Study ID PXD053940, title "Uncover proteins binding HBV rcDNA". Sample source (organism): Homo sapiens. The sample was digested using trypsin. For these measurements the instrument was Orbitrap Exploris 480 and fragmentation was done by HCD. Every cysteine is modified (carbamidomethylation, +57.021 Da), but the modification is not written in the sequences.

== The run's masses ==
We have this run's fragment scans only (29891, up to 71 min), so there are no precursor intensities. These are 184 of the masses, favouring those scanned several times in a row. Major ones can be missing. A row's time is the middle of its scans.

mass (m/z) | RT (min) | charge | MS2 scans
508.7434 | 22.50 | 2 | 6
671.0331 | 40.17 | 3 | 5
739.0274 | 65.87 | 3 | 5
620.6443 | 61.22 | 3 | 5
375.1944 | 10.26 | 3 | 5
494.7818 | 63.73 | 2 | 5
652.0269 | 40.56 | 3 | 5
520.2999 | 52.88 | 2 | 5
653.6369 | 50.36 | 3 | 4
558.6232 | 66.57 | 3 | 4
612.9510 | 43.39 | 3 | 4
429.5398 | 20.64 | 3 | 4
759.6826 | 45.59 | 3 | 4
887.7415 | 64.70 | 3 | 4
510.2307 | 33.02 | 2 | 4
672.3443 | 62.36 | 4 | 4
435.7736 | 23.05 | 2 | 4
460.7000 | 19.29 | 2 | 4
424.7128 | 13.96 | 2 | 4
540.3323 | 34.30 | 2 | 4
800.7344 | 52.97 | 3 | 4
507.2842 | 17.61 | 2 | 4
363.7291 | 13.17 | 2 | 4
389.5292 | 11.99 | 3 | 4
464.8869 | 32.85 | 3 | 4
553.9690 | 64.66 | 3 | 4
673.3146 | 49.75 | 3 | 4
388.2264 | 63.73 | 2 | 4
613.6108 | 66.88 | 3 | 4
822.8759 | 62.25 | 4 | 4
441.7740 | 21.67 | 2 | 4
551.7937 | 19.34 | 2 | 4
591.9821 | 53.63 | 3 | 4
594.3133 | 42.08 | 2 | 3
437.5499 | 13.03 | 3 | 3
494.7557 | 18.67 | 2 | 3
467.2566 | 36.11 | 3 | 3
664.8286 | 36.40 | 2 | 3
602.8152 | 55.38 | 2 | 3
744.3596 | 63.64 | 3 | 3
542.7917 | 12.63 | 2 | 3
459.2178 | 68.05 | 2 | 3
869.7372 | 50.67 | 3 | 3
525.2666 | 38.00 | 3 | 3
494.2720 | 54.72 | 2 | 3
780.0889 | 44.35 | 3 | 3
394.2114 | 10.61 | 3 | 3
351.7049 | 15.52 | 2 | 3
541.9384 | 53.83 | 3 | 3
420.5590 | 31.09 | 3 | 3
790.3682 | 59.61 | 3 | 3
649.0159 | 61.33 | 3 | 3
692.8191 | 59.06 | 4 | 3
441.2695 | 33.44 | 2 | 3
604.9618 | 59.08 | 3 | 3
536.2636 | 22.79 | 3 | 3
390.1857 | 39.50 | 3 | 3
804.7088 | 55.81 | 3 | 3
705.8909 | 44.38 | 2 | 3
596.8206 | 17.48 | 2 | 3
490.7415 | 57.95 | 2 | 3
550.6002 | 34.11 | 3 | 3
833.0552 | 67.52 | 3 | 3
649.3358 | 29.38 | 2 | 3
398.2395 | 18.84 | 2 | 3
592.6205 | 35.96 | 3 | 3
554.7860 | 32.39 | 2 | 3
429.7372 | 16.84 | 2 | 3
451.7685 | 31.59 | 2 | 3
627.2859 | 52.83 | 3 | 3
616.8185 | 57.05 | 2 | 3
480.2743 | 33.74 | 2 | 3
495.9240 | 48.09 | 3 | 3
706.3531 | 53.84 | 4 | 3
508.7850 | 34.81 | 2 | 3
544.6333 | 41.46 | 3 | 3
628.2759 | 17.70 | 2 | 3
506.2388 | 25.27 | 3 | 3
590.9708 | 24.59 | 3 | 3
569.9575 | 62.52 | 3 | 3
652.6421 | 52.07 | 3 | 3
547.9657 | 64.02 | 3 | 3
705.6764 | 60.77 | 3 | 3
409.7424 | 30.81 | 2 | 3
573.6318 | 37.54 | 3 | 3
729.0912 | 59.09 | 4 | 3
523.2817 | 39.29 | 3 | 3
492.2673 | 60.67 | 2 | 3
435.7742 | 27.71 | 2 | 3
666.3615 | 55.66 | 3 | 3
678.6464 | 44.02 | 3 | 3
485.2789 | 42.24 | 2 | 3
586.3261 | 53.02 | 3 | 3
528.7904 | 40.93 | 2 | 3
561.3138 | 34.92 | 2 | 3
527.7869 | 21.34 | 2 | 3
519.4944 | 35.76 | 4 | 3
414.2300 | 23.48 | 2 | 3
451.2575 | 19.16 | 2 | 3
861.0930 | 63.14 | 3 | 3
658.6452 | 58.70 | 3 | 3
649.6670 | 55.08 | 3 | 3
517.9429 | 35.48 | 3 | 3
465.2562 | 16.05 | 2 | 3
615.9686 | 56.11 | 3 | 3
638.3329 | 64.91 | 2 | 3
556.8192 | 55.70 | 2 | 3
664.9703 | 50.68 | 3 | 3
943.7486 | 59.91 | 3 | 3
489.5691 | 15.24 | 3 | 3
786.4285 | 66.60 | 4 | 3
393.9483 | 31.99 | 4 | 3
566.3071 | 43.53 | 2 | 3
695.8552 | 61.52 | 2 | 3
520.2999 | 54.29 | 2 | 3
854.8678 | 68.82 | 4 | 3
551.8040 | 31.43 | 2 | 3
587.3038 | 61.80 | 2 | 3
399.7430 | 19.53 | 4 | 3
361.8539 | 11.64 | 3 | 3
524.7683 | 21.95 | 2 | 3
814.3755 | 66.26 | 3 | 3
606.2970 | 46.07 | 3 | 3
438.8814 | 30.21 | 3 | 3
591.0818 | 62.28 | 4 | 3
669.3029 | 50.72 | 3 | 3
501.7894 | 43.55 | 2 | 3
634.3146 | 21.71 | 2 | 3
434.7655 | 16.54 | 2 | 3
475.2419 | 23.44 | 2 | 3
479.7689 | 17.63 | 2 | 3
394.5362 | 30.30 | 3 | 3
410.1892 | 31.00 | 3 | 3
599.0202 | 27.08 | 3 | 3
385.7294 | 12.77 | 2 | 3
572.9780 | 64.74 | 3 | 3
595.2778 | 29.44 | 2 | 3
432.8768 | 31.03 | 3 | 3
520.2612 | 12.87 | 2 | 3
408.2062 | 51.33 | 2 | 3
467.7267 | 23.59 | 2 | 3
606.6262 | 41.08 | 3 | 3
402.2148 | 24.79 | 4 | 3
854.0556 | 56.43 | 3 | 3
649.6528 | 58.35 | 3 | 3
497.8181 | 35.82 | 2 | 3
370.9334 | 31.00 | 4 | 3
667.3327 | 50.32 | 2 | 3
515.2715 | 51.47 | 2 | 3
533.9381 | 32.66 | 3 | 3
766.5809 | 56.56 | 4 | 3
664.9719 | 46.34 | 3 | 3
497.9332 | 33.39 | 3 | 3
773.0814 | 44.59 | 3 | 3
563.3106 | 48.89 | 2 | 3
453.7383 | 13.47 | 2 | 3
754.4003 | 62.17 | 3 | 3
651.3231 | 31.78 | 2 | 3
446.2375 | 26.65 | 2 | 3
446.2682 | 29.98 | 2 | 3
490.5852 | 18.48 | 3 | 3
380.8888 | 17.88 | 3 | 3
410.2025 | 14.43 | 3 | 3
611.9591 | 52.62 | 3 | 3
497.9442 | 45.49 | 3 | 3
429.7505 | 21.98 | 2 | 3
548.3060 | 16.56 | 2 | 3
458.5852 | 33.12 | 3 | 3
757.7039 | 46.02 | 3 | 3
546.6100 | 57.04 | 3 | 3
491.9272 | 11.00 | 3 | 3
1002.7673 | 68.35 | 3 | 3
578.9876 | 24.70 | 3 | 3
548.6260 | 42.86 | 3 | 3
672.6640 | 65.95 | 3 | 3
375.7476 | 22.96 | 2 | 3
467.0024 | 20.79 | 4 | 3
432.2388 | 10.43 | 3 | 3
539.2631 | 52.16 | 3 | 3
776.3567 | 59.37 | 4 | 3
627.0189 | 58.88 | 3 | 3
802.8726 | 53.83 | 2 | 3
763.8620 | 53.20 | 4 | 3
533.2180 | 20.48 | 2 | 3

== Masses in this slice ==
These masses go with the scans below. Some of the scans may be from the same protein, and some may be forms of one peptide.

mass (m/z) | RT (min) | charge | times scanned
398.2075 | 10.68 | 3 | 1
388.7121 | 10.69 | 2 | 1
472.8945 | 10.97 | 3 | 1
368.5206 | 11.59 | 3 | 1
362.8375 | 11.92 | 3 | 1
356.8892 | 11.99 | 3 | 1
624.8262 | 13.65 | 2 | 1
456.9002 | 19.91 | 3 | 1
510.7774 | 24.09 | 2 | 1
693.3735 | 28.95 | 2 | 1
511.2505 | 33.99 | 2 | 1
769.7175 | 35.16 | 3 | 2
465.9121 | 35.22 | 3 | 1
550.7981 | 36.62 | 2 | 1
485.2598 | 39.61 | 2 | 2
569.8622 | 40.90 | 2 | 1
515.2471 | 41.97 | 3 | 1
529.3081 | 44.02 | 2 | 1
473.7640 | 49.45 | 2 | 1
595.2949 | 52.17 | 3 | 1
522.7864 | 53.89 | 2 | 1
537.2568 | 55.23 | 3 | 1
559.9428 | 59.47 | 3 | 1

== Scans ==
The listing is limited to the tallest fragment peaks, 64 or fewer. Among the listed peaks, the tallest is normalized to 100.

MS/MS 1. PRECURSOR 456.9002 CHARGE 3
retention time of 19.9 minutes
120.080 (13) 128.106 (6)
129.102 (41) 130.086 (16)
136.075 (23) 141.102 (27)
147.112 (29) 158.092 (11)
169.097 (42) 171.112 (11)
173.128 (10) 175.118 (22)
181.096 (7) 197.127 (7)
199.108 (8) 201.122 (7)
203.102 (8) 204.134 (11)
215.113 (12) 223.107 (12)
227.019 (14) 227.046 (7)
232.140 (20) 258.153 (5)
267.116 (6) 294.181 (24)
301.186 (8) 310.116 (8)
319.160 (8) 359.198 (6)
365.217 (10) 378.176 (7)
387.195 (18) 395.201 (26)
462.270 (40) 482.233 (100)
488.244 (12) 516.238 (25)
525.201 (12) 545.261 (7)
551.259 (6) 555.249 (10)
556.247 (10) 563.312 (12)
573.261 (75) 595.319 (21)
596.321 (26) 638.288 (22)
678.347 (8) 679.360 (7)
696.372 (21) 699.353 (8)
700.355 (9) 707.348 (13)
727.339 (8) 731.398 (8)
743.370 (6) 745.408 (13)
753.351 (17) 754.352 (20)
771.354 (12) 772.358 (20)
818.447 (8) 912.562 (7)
What it could be:
- LGDHQSPATPAFK [0.99]
Identified fragments:
- F immonium, 120.08
- y1-H2O, 129.10
- y1-NH3, 130.09
- y1, 147.11
- b2, 171.11
- y2, 294.18
- y3, 365.22
- y4, 462.27
- b5, 551.26
- y5, 563.31
- b6, 638.29
- y7, 731.40
- y8, 818.45
Probably mixed in: RTEEGPTLSYGR (3+, m/z 455.90): y1 175.12, y2 232.14, b3 387.20, y3 395.20, y4 482.23, b4 516.24, b5 573.26, y5 595.32

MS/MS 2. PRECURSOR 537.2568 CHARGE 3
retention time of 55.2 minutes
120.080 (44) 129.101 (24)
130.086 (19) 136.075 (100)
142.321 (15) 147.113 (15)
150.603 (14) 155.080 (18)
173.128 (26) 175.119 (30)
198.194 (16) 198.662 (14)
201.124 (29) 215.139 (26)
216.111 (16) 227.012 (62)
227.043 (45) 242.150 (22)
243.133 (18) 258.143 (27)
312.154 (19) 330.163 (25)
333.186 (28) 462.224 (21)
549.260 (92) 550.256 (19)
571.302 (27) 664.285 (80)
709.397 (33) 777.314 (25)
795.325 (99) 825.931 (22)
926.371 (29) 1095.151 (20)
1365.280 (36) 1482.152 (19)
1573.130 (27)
What it could be:
- IESIQLMMDSETGR [0.99]
Identified fragments:
- internal-SI-CO, 173.13
- y1, 175.12
- internal-SI, 201.12
- a2, 215.14
- internal-IQ, 242.15
- b2, 243.13
- b3-H2O, 312.15
- b3, 330.16
- y3, 333.19
- y4, 462.22
- y5, 549.26
- b5, 571.30
- y6, 664.29
- y7-H2O, 777.31
- y7, 795.33
- y8, 926.37

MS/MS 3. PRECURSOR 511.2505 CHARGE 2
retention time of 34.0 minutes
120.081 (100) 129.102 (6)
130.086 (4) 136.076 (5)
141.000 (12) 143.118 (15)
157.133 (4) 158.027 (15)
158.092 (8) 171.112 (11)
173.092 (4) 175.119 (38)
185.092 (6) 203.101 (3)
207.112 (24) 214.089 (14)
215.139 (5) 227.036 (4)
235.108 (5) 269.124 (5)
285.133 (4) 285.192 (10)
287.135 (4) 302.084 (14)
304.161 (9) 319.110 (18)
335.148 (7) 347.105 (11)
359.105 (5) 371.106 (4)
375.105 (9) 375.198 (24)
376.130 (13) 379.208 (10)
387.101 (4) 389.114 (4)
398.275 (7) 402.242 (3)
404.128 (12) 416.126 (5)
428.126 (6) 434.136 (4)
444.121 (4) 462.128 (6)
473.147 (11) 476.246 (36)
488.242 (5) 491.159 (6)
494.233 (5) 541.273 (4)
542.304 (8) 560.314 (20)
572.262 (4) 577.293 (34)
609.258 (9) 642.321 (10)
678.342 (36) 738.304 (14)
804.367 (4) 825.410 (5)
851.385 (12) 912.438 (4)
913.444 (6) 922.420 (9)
What it could be:
- VALEDDGFR [0.99]
Identified fragments:
- F immonium, 120.08
- a2, 143.12
- y1-NH3, 158.09
- b2, 171.11
- y1, 175.12
- y3, 379.21
- y4, 494.23
- y5, 609.26
- y6, 738.30
- y7, 851.39
- y8, 922.42

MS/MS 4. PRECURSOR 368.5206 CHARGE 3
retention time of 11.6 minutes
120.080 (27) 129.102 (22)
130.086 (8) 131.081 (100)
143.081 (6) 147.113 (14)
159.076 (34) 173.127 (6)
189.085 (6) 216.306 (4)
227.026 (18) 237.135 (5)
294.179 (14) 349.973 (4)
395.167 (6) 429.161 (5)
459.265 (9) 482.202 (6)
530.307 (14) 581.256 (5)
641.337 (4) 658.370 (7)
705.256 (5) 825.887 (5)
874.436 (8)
What it could be:
- SAASEQHVFK [0.99]
Identified fragments:
- F immonium, 120.08
- y1-H2O, 129.10
- y1-NH3, 130.09
- a2, 131.08
- internal-AA, 143.08
- y1, 147.11
- b2, 159.08
- internal-HV, 237.14
- y2, 294.18
- internal-EQH, 395.17
- y4, 530.31
- y5-NH3, 641.34
- y5, 658.37
- y7, 874.44

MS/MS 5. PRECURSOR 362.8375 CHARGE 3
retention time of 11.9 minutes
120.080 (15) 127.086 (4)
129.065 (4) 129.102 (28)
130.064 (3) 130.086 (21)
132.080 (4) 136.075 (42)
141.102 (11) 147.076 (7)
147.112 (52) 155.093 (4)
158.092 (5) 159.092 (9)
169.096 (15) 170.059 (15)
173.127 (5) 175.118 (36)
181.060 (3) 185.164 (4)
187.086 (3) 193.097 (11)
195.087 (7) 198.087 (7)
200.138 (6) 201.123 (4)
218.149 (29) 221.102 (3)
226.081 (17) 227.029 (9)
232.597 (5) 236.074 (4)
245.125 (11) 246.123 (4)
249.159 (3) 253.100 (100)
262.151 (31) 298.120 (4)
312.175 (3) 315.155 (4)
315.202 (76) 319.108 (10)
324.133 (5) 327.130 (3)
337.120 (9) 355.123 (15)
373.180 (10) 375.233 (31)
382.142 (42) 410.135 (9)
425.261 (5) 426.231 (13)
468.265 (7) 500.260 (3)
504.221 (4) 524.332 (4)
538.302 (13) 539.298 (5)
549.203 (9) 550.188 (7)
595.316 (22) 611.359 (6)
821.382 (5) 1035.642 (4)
What it could be:
- QD(-h2o)EHGYISR [0.50]
- QDE(-h2o)HGYISR [0.35]
Identified fragments, assuming the first:
- Y immonium, 136.08
- y1-NH3, 158.09
- y1, 175.12
- a2, 198.09
- b2, 226.08
- y2-NH3, 245.13
- y2, 262.15
- a3, 327.13
- b3, 355.12
- y3, 375.23
- y4, 538.30
- b5, 549.20
- y5, 595.32

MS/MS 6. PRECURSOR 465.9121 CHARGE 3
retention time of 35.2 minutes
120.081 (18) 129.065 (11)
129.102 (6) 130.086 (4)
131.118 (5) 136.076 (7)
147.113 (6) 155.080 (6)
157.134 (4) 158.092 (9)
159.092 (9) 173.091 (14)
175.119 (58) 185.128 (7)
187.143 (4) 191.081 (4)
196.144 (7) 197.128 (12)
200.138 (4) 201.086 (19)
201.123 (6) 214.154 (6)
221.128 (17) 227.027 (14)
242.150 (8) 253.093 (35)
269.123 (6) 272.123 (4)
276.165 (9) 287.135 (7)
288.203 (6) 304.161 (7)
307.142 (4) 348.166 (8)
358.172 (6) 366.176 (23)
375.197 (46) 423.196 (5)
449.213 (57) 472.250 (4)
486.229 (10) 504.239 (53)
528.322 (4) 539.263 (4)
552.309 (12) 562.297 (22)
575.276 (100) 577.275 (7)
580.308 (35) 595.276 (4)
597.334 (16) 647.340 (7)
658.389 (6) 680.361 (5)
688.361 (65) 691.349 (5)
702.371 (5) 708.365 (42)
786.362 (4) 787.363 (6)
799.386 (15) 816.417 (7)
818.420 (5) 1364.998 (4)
What it could be:
- HDITLQLAEAER [0.99]
Identified fragments:
- internal-LA-CO, 157.13
- y1-NH3, 158.09
- internal-AE-CO, 173.09
- y1, 175.12
- internal-LA, 185.13
- internal-AE, 201.09
- internal-LQ-CO, 214.15
- internal-LQ, 242.15
- b2, 253.09
- internal-AEA, 272.12
- y2-NH3, 287.14
- y2, 304.16
- b3-H2O, 348.17
- y3-NH3, 358.17
- b3, 366.18
- y3, 375.20
- b4-H2O, 449.21
- y4-H2O, 486.23
- y4, 504.24
- a5, 552.31
- b5-H2O, 562.30
- y5, 575.28
- b5, 580.31
- y6, 688.36
- b6, 708.37
- y7-NH3, 799.39
- y7, 816.42

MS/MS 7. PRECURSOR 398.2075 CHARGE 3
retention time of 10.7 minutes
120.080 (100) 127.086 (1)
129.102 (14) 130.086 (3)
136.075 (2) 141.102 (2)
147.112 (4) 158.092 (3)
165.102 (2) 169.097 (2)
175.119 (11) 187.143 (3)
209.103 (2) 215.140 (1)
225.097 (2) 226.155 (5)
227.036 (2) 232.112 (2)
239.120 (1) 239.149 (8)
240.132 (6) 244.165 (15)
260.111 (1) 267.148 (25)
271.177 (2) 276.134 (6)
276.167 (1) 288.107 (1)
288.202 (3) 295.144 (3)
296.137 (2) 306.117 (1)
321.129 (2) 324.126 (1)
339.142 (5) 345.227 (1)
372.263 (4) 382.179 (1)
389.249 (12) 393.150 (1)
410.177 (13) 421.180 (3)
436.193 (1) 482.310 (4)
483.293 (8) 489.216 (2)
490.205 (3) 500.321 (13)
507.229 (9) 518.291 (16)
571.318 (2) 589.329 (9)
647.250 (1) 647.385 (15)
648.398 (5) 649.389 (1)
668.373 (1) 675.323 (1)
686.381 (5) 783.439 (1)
What it could be:
- NSHAPPAETIR [0.99]
Identified fragments:
- y1-NH3, 158.09
- y1, 175.12
- y2-NH3, 271.18
- y2, 288.20
- internal-SHA, 296.14
- b3-H2O, 321.13
- b3, 339.14
- a4, 382.18
- y3, 389.25
- b4-NH3, 393.15
- b4, 410.18
- b5-H2O, 489.22
- b5-NH3, 490.21
- b5, 507.23
- y4, 518.29
- y5-H2O, 571.32
- y5, 589.33
- y6-H2O, 668.37
- b7, 675.32
- y6, 686.38
- y7, 783.44

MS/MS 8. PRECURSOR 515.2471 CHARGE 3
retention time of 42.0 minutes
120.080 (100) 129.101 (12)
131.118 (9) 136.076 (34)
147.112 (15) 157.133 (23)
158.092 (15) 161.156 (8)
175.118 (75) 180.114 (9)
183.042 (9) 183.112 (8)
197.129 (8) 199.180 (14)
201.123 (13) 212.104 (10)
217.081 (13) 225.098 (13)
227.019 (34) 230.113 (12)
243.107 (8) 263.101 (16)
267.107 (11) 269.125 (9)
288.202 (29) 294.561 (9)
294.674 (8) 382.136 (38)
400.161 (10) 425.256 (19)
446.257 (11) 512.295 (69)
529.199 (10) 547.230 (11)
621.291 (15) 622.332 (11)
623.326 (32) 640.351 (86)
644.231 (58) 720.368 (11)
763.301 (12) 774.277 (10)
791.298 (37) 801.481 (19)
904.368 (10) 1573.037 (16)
What it could be:
- DEHFDFIQSHIR [0.99]
Identified fragments:
- F immonium, 120.08
- y1-NH3, 158.09
- y1, 175.12
- a2, 217.08
- internal-SH, 225.10
- internal-FD, 263.10
- internal-EH, 267.11
- y2, 288.20
- b3, 382.14
- internal-HFD, 400.16
- y3, 425.26
- y4, 512.30
- b4, 529.20
- internal-HFDF, 547.23
- y5-H2O, 622.33
- y5-NH3, 623.33
- y5, 640.35
- b5, 644.23
- a6, 763.30
- b6, 791.30
- b7, 904.37

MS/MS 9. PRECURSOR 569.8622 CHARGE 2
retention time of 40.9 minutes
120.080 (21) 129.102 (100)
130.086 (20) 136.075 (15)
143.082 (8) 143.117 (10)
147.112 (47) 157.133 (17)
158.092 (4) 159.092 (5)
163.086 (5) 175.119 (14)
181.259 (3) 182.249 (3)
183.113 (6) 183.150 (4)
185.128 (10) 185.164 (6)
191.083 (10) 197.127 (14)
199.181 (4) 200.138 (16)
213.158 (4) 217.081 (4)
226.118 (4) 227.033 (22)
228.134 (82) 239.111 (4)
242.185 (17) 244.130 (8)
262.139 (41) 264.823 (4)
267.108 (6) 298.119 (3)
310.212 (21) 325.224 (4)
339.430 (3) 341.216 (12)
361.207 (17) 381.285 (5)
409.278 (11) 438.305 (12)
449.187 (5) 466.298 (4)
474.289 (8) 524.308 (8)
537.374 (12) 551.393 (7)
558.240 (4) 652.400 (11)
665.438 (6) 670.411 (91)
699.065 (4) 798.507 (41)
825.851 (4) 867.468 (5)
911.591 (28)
What it could be:
- (carb)-AIIKPVIVDK [0.90]
Identified fragments:
- y1-H2O, 129.10
- y1-NH3, 130.09
- y1, 147.11
- internal-VI-CO, 185.16
- internal-PV, 197.13
- a2, 200.14
- internal-VI, 213.16
- b2, 228.13
- internal-IK, 242.19
- y2-H2O, 244.13
- y2, 262.14
- internal-PVI, 310.21
- internal-KPV, 325.22
- b3, 341.22
- y3, 361.21
- internal-PVIV, 409.28
- internal-IKPV, 438.31
- y4, 474.29
- internal-PVIVD, 524.31
- y6-H2O, 652.40
- b6, 665.44
- y6, 670.41
- y7, 798.51
- y8, 911.59

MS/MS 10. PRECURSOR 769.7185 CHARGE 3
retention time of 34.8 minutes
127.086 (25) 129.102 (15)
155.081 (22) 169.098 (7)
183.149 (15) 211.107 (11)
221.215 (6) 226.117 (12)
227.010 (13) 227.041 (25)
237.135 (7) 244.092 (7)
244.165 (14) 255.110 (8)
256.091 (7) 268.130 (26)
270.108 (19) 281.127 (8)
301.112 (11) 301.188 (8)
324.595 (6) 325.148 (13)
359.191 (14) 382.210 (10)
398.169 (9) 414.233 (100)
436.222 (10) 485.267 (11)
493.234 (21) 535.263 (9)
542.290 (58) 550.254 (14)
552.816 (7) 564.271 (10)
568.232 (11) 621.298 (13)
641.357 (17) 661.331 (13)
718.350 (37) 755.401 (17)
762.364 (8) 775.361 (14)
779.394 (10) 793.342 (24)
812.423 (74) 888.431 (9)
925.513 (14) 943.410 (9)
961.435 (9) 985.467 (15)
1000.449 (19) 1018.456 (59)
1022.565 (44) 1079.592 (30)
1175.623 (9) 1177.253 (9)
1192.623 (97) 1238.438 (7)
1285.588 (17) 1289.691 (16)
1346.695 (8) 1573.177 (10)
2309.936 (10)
What it could be: no reliable match

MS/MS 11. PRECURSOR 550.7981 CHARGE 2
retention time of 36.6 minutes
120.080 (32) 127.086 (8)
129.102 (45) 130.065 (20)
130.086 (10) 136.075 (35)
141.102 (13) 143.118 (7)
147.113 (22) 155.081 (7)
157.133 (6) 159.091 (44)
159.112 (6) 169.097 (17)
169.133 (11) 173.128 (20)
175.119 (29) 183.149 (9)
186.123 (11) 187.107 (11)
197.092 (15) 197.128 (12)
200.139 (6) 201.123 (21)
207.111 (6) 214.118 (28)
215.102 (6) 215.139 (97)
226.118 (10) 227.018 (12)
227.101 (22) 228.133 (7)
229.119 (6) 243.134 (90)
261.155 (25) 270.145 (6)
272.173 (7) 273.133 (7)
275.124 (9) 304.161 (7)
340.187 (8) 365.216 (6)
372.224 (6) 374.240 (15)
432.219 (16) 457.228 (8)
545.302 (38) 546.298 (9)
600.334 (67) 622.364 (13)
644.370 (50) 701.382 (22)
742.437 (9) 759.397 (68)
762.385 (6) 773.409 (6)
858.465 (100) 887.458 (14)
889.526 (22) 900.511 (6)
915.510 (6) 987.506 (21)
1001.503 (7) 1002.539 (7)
What it could be:
- LEVDVIQER [0.99]
Identified fragments:
- y1, 175.12
- internal-VD-CO, 187.11
- internal-EV-CO, 201.12
- internal-VD, 215.10
- a2, 215.14
- internal-EV, 229.12
- b2, 243.13
- y2, 304.16
- y3, 432.22
- b4, 457.23
- y4, 545.30
- y5, 644.37
- y6, 759.40
- y7, 858.47
- y8, 987.51

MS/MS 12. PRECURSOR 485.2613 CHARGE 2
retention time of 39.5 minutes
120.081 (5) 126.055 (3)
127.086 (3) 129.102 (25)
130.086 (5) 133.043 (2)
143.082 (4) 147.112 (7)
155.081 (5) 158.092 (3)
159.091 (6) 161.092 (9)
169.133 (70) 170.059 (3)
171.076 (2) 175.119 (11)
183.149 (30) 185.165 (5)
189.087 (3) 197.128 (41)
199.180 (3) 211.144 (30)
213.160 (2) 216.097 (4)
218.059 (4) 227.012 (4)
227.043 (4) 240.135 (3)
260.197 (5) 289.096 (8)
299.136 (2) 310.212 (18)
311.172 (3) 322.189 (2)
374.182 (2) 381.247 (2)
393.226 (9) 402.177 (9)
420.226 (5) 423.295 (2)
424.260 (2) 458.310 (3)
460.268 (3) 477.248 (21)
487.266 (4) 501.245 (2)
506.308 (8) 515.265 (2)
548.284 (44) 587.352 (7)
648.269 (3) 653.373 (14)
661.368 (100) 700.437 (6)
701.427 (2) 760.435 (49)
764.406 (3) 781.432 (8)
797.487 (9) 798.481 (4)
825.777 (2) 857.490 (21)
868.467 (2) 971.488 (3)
What it could be:
- TSQFIAFR [0.90]
Identified fragments:
- F immonium, 120.08
- y1-NH3, 158.09
- a2, 161.09
- b2-H2O, 171.08
- y1, 175.12
- b2, 189.09
- b3-H2O, 299.14
- y2, 322.19
- y3, 393.23
- y4, 506.31
- y5, 653.37
- y6-NH3, 764.41
- y6, 781.43
- y7, 868.47

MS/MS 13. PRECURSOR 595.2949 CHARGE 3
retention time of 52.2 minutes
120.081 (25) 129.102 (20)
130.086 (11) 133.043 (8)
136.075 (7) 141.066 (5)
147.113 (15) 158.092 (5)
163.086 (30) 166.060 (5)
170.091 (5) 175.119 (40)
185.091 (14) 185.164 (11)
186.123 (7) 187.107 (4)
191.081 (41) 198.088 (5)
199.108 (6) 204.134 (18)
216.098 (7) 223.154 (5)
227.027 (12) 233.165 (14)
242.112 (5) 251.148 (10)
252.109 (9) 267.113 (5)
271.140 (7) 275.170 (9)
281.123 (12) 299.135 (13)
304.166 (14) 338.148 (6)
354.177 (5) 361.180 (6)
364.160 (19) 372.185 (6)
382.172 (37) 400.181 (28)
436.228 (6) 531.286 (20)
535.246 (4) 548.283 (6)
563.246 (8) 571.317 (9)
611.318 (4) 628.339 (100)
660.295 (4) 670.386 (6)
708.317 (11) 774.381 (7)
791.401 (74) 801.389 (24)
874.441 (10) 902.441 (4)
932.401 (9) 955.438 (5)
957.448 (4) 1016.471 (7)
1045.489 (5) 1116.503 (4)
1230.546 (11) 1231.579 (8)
What it could be:
- (carb)-FIIHNALSHCCLAGK [0.90]
Identified fragments:
- F immonium, 120.08
- y1-H2O, 129.10
- y1-NH3, 130.09
- C(cam) immonium, 133.04
- y1, 147.11
- a1, 163.09
- y2-H2O, 186.12
- y2-NH3, 187.11
- b1, 191.08
- y2, 204.13
- y3, 275.17
- b2, 304.17
- internal-IHNA, 436.23
- y5, 548.28
- y6, 708.32
- y8, 932.40
- y9, 1045.49

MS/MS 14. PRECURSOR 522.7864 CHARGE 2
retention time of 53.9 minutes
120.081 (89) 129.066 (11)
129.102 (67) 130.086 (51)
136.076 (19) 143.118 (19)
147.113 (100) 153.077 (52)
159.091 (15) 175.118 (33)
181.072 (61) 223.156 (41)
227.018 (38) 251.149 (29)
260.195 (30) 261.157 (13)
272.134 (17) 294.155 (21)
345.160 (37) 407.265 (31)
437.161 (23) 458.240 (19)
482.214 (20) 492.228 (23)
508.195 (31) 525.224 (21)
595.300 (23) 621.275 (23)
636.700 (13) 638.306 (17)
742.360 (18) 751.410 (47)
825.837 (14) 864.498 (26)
What it could be:
- (carb)-HICALFLK [0.90]
Identified fragments:
- F immonium, 120.08
- y1-H2O, 129.10
- y1-NH3, 130.09
- y1, 147.11
- a1, 153.08
- b1, 181.07
- y2, 260.20
- internal-LF, 261.16
- b2, 294.16
- internal-ICA, 345.16
- y3, 407.27
- internal-ICAL, 458.24
- internal-CALF, 492.23
- b4, 525.22
- b5, 638.31
- y6, 751.41
- y7, 864.50

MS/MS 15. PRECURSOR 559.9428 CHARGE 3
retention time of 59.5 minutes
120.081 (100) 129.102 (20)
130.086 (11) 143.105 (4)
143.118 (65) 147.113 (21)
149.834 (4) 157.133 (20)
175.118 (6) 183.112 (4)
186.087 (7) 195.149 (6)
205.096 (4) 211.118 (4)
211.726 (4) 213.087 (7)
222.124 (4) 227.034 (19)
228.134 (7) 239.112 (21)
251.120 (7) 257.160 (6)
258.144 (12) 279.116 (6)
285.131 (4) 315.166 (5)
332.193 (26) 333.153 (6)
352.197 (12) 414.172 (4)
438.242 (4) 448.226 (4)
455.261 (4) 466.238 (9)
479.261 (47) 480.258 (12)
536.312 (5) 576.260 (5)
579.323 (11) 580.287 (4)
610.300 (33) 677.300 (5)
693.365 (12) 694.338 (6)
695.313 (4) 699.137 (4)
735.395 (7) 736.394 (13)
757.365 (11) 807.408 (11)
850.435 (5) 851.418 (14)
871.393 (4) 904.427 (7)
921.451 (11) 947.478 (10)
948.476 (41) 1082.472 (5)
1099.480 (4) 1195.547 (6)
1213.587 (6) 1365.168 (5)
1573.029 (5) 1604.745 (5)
What it could be:
- (carb)-AITHLNNNFMFGQK [0.85]
Identified fragments:
- F immonium, 120.08
- y1-H2O, 129.10
- y1-NH3, 130.09
- y1, 147.11
- internal-GQ, 186.09
- internal-FG, 205.10
- internal-TH-CO, 211.12
- b2, 228.13
- internal-TH, 239.11
- internal-FM-CO, 251.12
- y2-H2O, 257.16
- y2-NH3, 258.14
- internal-FM, 279.12
- y3-NH3, 315.17
- y3, 332.19
- internal-FGQ, 333.15
- internal-ITH, 352.20
- a4, 438.24
- b4-H2O, 448.23
- b4, 466.24
- y4, 479.26
- b5, 579.32
- y5, 610.30
- b6, 693.37
- y6, 757.37
- b7, 807.41
- b8-NH3, 904.43
- b8, 921.45
- y9-NH3, 1082.47
- y9, 1099.48
- y10-NH3, 1195.55

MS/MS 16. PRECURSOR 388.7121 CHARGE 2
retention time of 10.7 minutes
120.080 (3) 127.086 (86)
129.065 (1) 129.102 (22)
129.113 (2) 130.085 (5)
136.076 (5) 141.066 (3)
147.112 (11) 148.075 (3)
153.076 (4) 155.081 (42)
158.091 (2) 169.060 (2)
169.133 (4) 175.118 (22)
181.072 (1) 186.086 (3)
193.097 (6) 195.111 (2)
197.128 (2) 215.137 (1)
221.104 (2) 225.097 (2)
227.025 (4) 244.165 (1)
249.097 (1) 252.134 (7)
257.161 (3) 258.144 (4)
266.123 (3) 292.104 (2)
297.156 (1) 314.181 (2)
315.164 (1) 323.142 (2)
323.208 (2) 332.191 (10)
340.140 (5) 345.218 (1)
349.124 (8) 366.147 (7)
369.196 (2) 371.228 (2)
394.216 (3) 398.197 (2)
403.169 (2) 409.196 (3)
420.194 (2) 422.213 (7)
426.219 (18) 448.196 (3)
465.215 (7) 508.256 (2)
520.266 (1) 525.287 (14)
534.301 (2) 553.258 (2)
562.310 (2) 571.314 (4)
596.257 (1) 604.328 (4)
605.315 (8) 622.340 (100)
What it could be:
- GPPVGGHR [0.98]
Identified fragments:
- a2, 127.09
- R immonium, 129.11
- b2, 155.08
- y1-NH3, 158.09
- internal-PV-CO, 169.13
- y1, 175.12
- internal-PP, 195.11
- internal-PV, 197.13
- b3, 252.13
- y3, 369.20
- y4-NH3, 409.20
- y4, 426.22
- y5-NH3, 508.26
- y5, 525.29
- y6-NH3, 605.32
- y6, 622.34

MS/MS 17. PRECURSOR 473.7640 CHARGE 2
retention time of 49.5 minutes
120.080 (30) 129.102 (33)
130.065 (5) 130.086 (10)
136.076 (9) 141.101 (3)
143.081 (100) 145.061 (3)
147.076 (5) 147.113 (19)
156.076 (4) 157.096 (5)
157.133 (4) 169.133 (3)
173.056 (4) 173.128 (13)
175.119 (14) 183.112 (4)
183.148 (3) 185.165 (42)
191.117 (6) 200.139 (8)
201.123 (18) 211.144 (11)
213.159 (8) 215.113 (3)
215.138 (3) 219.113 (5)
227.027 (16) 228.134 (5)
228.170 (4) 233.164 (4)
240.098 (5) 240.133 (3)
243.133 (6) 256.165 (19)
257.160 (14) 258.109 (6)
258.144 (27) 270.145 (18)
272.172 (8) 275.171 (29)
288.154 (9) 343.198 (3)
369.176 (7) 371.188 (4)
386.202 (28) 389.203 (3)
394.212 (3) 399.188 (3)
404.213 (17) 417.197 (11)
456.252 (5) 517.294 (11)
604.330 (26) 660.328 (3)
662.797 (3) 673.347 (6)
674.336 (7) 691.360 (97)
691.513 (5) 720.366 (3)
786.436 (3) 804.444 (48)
What it could be:
- (carb)-VISSIEQK [0.45]
- (carb)-VLSSIEQK [0.45]
Identified fragments, assuming the first:
- y1-H2O, 129.10
- y1-NH3, 130.09
- b1, 143.08
- y1, 147.11
- internal-IS-CO, 173.13
- internal-IS-H2O, 183.11
- internal-IS, 201.12
- internal-IE-CO, 215.14
- a2, 228.17
- internal-EQ-H2O, 240.10
- internal-IE, 243.13
- b2, 256.17
- y2-H2O, 257.16
- internal-EQ, 258.11
- y2-NH3, 258.14
- internal-ISS-H2O, 270.15
- y2, 275.17
- internal-ISS, 288.15
- b3, 343.20
- y3-H2O, 386.20
- y7-NH3++, 394.21
- y3, 404.21
- internal-SSIE, 417.20
- y4, 517.29
- y5, 604.33
- y6-H2O, 673.35
- y6-NH3, 674.34
- y6, 691.36
- y7-H2O, 786.44
- y7, 804.44

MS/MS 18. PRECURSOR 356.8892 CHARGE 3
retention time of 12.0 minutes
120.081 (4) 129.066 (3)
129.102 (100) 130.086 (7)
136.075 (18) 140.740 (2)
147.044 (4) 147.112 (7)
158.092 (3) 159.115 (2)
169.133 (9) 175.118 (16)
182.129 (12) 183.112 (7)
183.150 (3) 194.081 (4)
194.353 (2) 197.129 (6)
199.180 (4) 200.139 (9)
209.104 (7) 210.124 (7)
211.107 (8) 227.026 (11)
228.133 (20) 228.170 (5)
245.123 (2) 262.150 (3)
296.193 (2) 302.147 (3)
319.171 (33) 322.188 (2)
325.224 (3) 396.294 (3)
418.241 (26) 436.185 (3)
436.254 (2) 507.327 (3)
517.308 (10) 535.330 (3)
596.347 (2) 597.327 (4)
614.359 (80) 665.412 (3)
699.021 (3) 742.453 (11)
What it could be:
- VQVKPVVGSR [0.99]
Identified fragments:
- y1-NH3, 158.09
- internal-PV-CO, 169.13
- y1, 175.12
- internal-PV, 197.13
- a2, 200.14
- b2-H2O, 210.12
- b2-NH3, 211.11
- b2, 228.13
- internal-VK, 228.17
- y2-NH3, 245.12
- y2, 262.15
- internal-PVV, 296.19
- y3-NH3, 302.15
- y3, 319.17
- internal-VKP, 325.22
- y4, 418.24
- y5, 517.31
- y6-H2O, 596.35
- y6-NH3, 597.33
- y6, 614.36
- y7, 742.45

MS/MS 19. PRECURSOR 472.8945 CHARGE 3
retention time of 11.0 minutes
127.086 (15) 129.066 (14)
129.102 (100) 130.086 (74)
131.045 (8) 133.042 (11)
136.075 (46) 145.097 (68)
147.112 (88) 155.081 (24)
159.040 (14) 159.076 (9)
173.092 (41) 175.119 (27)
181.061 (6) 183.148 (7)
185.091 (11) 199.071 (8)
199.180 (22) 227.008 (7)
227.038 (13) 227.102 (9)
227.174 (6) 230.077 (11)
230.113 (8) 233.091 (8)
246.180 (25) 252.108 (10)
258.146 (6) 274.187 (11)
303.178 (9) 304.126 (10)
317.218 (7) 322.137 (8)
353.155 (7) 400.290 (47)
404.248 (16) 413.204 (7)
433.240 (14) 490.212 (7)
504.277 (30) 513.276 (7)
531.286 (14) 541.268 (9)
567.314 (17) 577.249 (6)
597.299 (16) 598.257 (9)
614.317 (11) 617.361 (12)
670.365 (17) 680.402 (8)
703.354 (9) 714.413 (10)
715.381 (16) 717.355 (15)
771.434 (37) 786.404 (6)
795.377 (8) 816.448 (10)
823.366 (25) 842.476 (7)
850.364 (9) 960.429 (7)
What it could be:
- TNHHSCLYSAVK [0.99]
Identified fragments:
- y1-H2O, 129.10
- y1-NH3, 130.09
- C(cam) immonium, 133.04
- Y immonium, 136.08
- y1, 147.11
- b2-NH3, 199.07
- y2, 246.18
- internal-SAV, 258.15
- internal-YSA-H2O, 304.13
- y3, 317.22
- internal-YSA, 322.14
- b3, 353.16
- y4, 404.25
- b4, 490.21
- y5, 567.31
- b5, 577.25
- y6, 680.40
- b7, 850.36

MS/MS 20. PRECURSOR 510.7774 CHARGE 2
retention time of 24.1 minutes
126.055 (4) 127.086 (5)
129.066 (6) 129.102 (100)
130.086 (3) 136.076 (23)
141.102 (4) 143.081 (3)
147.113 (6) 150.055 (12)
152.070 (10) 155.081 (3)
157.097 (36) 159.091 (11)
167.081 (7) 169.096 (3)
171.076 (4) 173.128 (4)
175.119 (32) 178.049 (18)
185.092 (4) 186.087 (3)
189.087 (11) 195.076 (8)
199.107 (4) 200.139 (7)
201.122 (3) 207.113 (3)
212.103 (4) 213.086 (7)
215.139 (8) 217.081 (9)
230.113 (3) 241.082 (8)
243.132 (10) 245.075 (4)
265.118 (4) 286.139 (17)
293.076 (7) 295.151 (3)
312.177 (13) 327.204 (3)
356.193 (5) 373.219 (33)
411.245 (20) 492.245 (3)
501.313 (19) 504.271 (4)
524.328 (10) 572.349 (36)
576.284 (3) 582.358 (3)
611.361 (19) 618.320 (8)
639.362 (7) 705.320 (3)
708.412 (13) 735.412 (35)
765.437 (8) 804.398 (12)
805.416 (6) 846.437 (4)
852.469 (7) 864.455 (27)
What it could be:
- (carb)-IEYAKPTR [0.85]
Identified fragments:
- a1, 129.10
- Y immonium, 136.08
- b1, 157.10
- y1, 175.12
- internal-PT, 199.11
- internal-AK, 200.14
- b2, 286.14
- internal-KPT, 327.20
- y3-NH3, 356.19
- y3, 373.22
- internal-EYAK, 492.25
- y4, 501.31
- y5, 572.35
- y6, 735.41
- b7, 846.44
- y7, 864.46

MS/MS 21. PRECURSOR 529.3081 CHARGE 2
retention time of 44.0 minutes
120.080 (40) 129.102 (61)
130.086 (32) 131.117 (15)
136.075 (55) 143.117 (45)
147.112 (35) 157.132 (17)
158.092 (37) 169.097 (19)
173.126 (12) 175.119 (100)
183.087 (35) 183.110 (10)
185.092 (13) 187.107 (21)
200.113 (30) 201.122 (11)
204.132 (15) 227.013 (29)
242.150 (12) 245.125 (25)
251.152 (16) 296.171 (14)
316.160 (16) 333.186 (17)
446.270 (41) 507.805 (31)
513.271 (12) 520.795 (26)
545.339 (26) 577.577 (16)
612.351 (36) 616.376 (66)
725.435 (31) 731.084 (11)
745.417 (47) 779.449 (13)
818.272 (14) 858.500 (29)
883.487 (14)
What it could be:
- (carb)-RLEAVLASR [0.90]
Identified fragments:
- y1-NH3, 158.09
- y1, 175.12
- b1, 200.11
- y2-NH3, 245.13
- b2-NH3, 296.17
- y3-NH3, 316.16
- y3, 333.19
- y4, 446.27
- b4, 513.27
- p-NH3++, 520.80
- y5, 545.34
- y6, 616.38
- b6, 725.44
- y7, 745.42
- y8, 858.50
- b8, 883.49

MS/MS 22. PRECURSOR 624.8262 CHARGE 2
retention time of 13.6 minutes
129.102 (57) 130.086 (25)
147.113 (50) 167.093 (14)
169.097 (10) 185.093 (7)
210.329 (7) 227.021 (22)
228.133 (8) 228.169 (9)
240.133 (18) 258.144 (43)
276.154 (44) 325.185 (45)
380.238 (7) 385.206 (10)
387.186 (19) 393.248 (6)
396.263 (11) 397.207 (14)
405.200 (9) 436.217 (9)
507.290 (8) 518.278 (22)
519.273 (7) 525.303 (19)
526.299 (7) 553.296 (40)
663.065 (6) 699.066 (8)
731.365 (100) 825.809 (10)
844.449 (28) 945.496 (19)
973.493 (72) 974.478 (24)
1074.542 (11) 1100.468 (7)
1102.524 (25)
What it could be:
- RLASTSDIEEK [0.85]
Identified fragments:
- y1-H2O, 129.10
- y1-NH3, 130.09
- y1, 147.11
- y2-H2O, 258.14
- y2, 276.15
- y3-H2O, 387.19
- y3, 405.20
- y4, 518.28
- b7, 731.37
- b8, 844.45
- a9, 945.50
- b9, 973.49
- y10-H2O, 1074.54
- b10, 1102.52

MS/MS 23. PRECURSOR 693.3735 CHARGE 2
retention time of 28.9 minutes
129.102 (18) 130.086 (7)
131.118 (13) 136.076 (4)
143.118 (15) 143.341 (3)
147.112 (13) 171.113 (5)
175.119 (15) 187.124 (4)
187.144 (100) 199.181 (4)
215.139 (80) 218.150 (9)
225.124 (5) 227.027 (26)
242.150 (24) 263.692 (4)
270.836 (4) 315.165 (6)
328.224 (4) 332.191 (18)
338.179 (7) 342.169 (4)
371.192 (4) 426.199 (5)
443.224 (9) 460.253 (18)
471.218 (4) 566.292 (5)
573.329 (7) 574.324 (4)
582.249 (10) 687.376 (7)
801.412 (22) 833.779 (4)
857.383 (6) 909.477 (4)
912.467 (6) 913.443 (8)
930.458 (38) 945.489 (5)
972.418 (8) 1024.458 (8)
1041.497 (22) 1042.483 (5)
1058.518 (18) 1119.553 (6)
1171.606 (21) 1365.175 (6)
What it could be:
- TLLQENNLQNAK [0.99]
Identified fragments:
- y1-H2O, 129.10
- y1-NH3, 130.09
- y1, 147.11
- a2, 187.14
- b2, 215.14
- y2, 218.15
- internal-LQ, 242.15
- y3-NH3, 315.17
- b3, 328.22
- y3, 332.19
- internal-LQE, 371.19
- y4-NH3, 443.22
- y4, 460.25
- internal-ENNL, 471.22
- y5, 573.33
- y6, 687.38
- y7, 801.41
- b8-NH3, 909.48
- y8-NH3, 913.44
- y8, 930.46
- y9-NH3, 1041.50
- y9, 1058.52
- y10, 1171.61

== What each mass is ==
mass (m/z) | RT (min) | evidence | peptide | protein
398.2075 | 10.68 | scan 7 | NSHAPPAETIR | LUZP1
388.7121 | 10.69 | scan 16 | GPPVGGHR | HNRNPL
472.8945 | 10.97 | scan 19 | TNHHSCLYSAVK | HELB
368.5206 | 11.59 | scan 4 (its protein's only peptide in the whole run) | SAASEQHVFK | DHX38 (rests on one peptide)
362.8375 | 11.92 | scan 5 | QD(-h2o)EHGYISR (site uncertain) | HSPB1
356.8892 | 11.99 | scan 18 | VQVKPVVGSR | HELB
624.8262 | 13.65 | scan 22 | RLASTSDIEEK | -
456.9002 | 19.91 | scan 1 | LGDHQSPATPAFK | GEMIN5
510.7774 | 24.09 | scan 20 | (carb)-IEYAKPTR | HNRNPL
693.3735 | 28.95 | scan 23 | TLLQENNLQNAK | HELB
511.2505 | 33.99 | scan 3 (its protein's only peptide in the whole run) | VALEDDGFR | CUSTOS (rests on one peptide)
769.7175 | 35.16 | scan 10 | no label | -
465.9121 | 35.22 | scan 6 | HDITLQLAEAER | LUZP1
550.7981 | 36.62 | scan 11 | LEVDVIQER | HMG20A
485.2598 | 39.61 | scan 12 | TSQFIAFR | HELB
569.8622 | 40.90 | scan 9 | (carb)-AIIKPVIVDK | LUZP1
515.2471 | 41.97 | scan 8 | DEHFDFIQSHIR | DYNC1LI1
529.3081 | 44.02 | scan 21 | (carb)-RLEAVLASR | NOC4L
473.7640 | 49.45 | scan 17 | (carb)-VISSIEQK (I or L uncertain) | YWHAQ (or a close relative)
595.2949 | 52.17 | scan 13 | (carb)-FIIHNALSHCCLAGK | CAMSAP3
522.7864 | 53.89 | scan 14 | (carb)-HICALFLK | HELB
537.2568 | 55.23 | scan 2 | IESIQLMMDSETGR | RBM39
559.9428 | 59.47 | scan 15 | (carb)-AITHLNNNFMFGQK | HNRNPL

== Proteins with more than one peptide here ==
- Scans 6, 7 and 9: 3 peptides of Leucine zipper protein 1 (LUZP1, Q86V48). These scans cover residues 754-763, 849-860 and 890-900 of its 1076 residues.
- Scans 12, 14, 18, 19 and 23: 5 peptides of DNA helicase B (HELB, Q8NG08). These scans cover residues 91-100, 125-132 and 714-745 of its 1087 residues.
- Scans 15, 16 and 20: 3 peptides of Heterogeneous nuclear ribonucleoprotein L (HNRNPL, P14866). These scans cover residues 265-272, 346-353 and 435-448 of its 589 residues.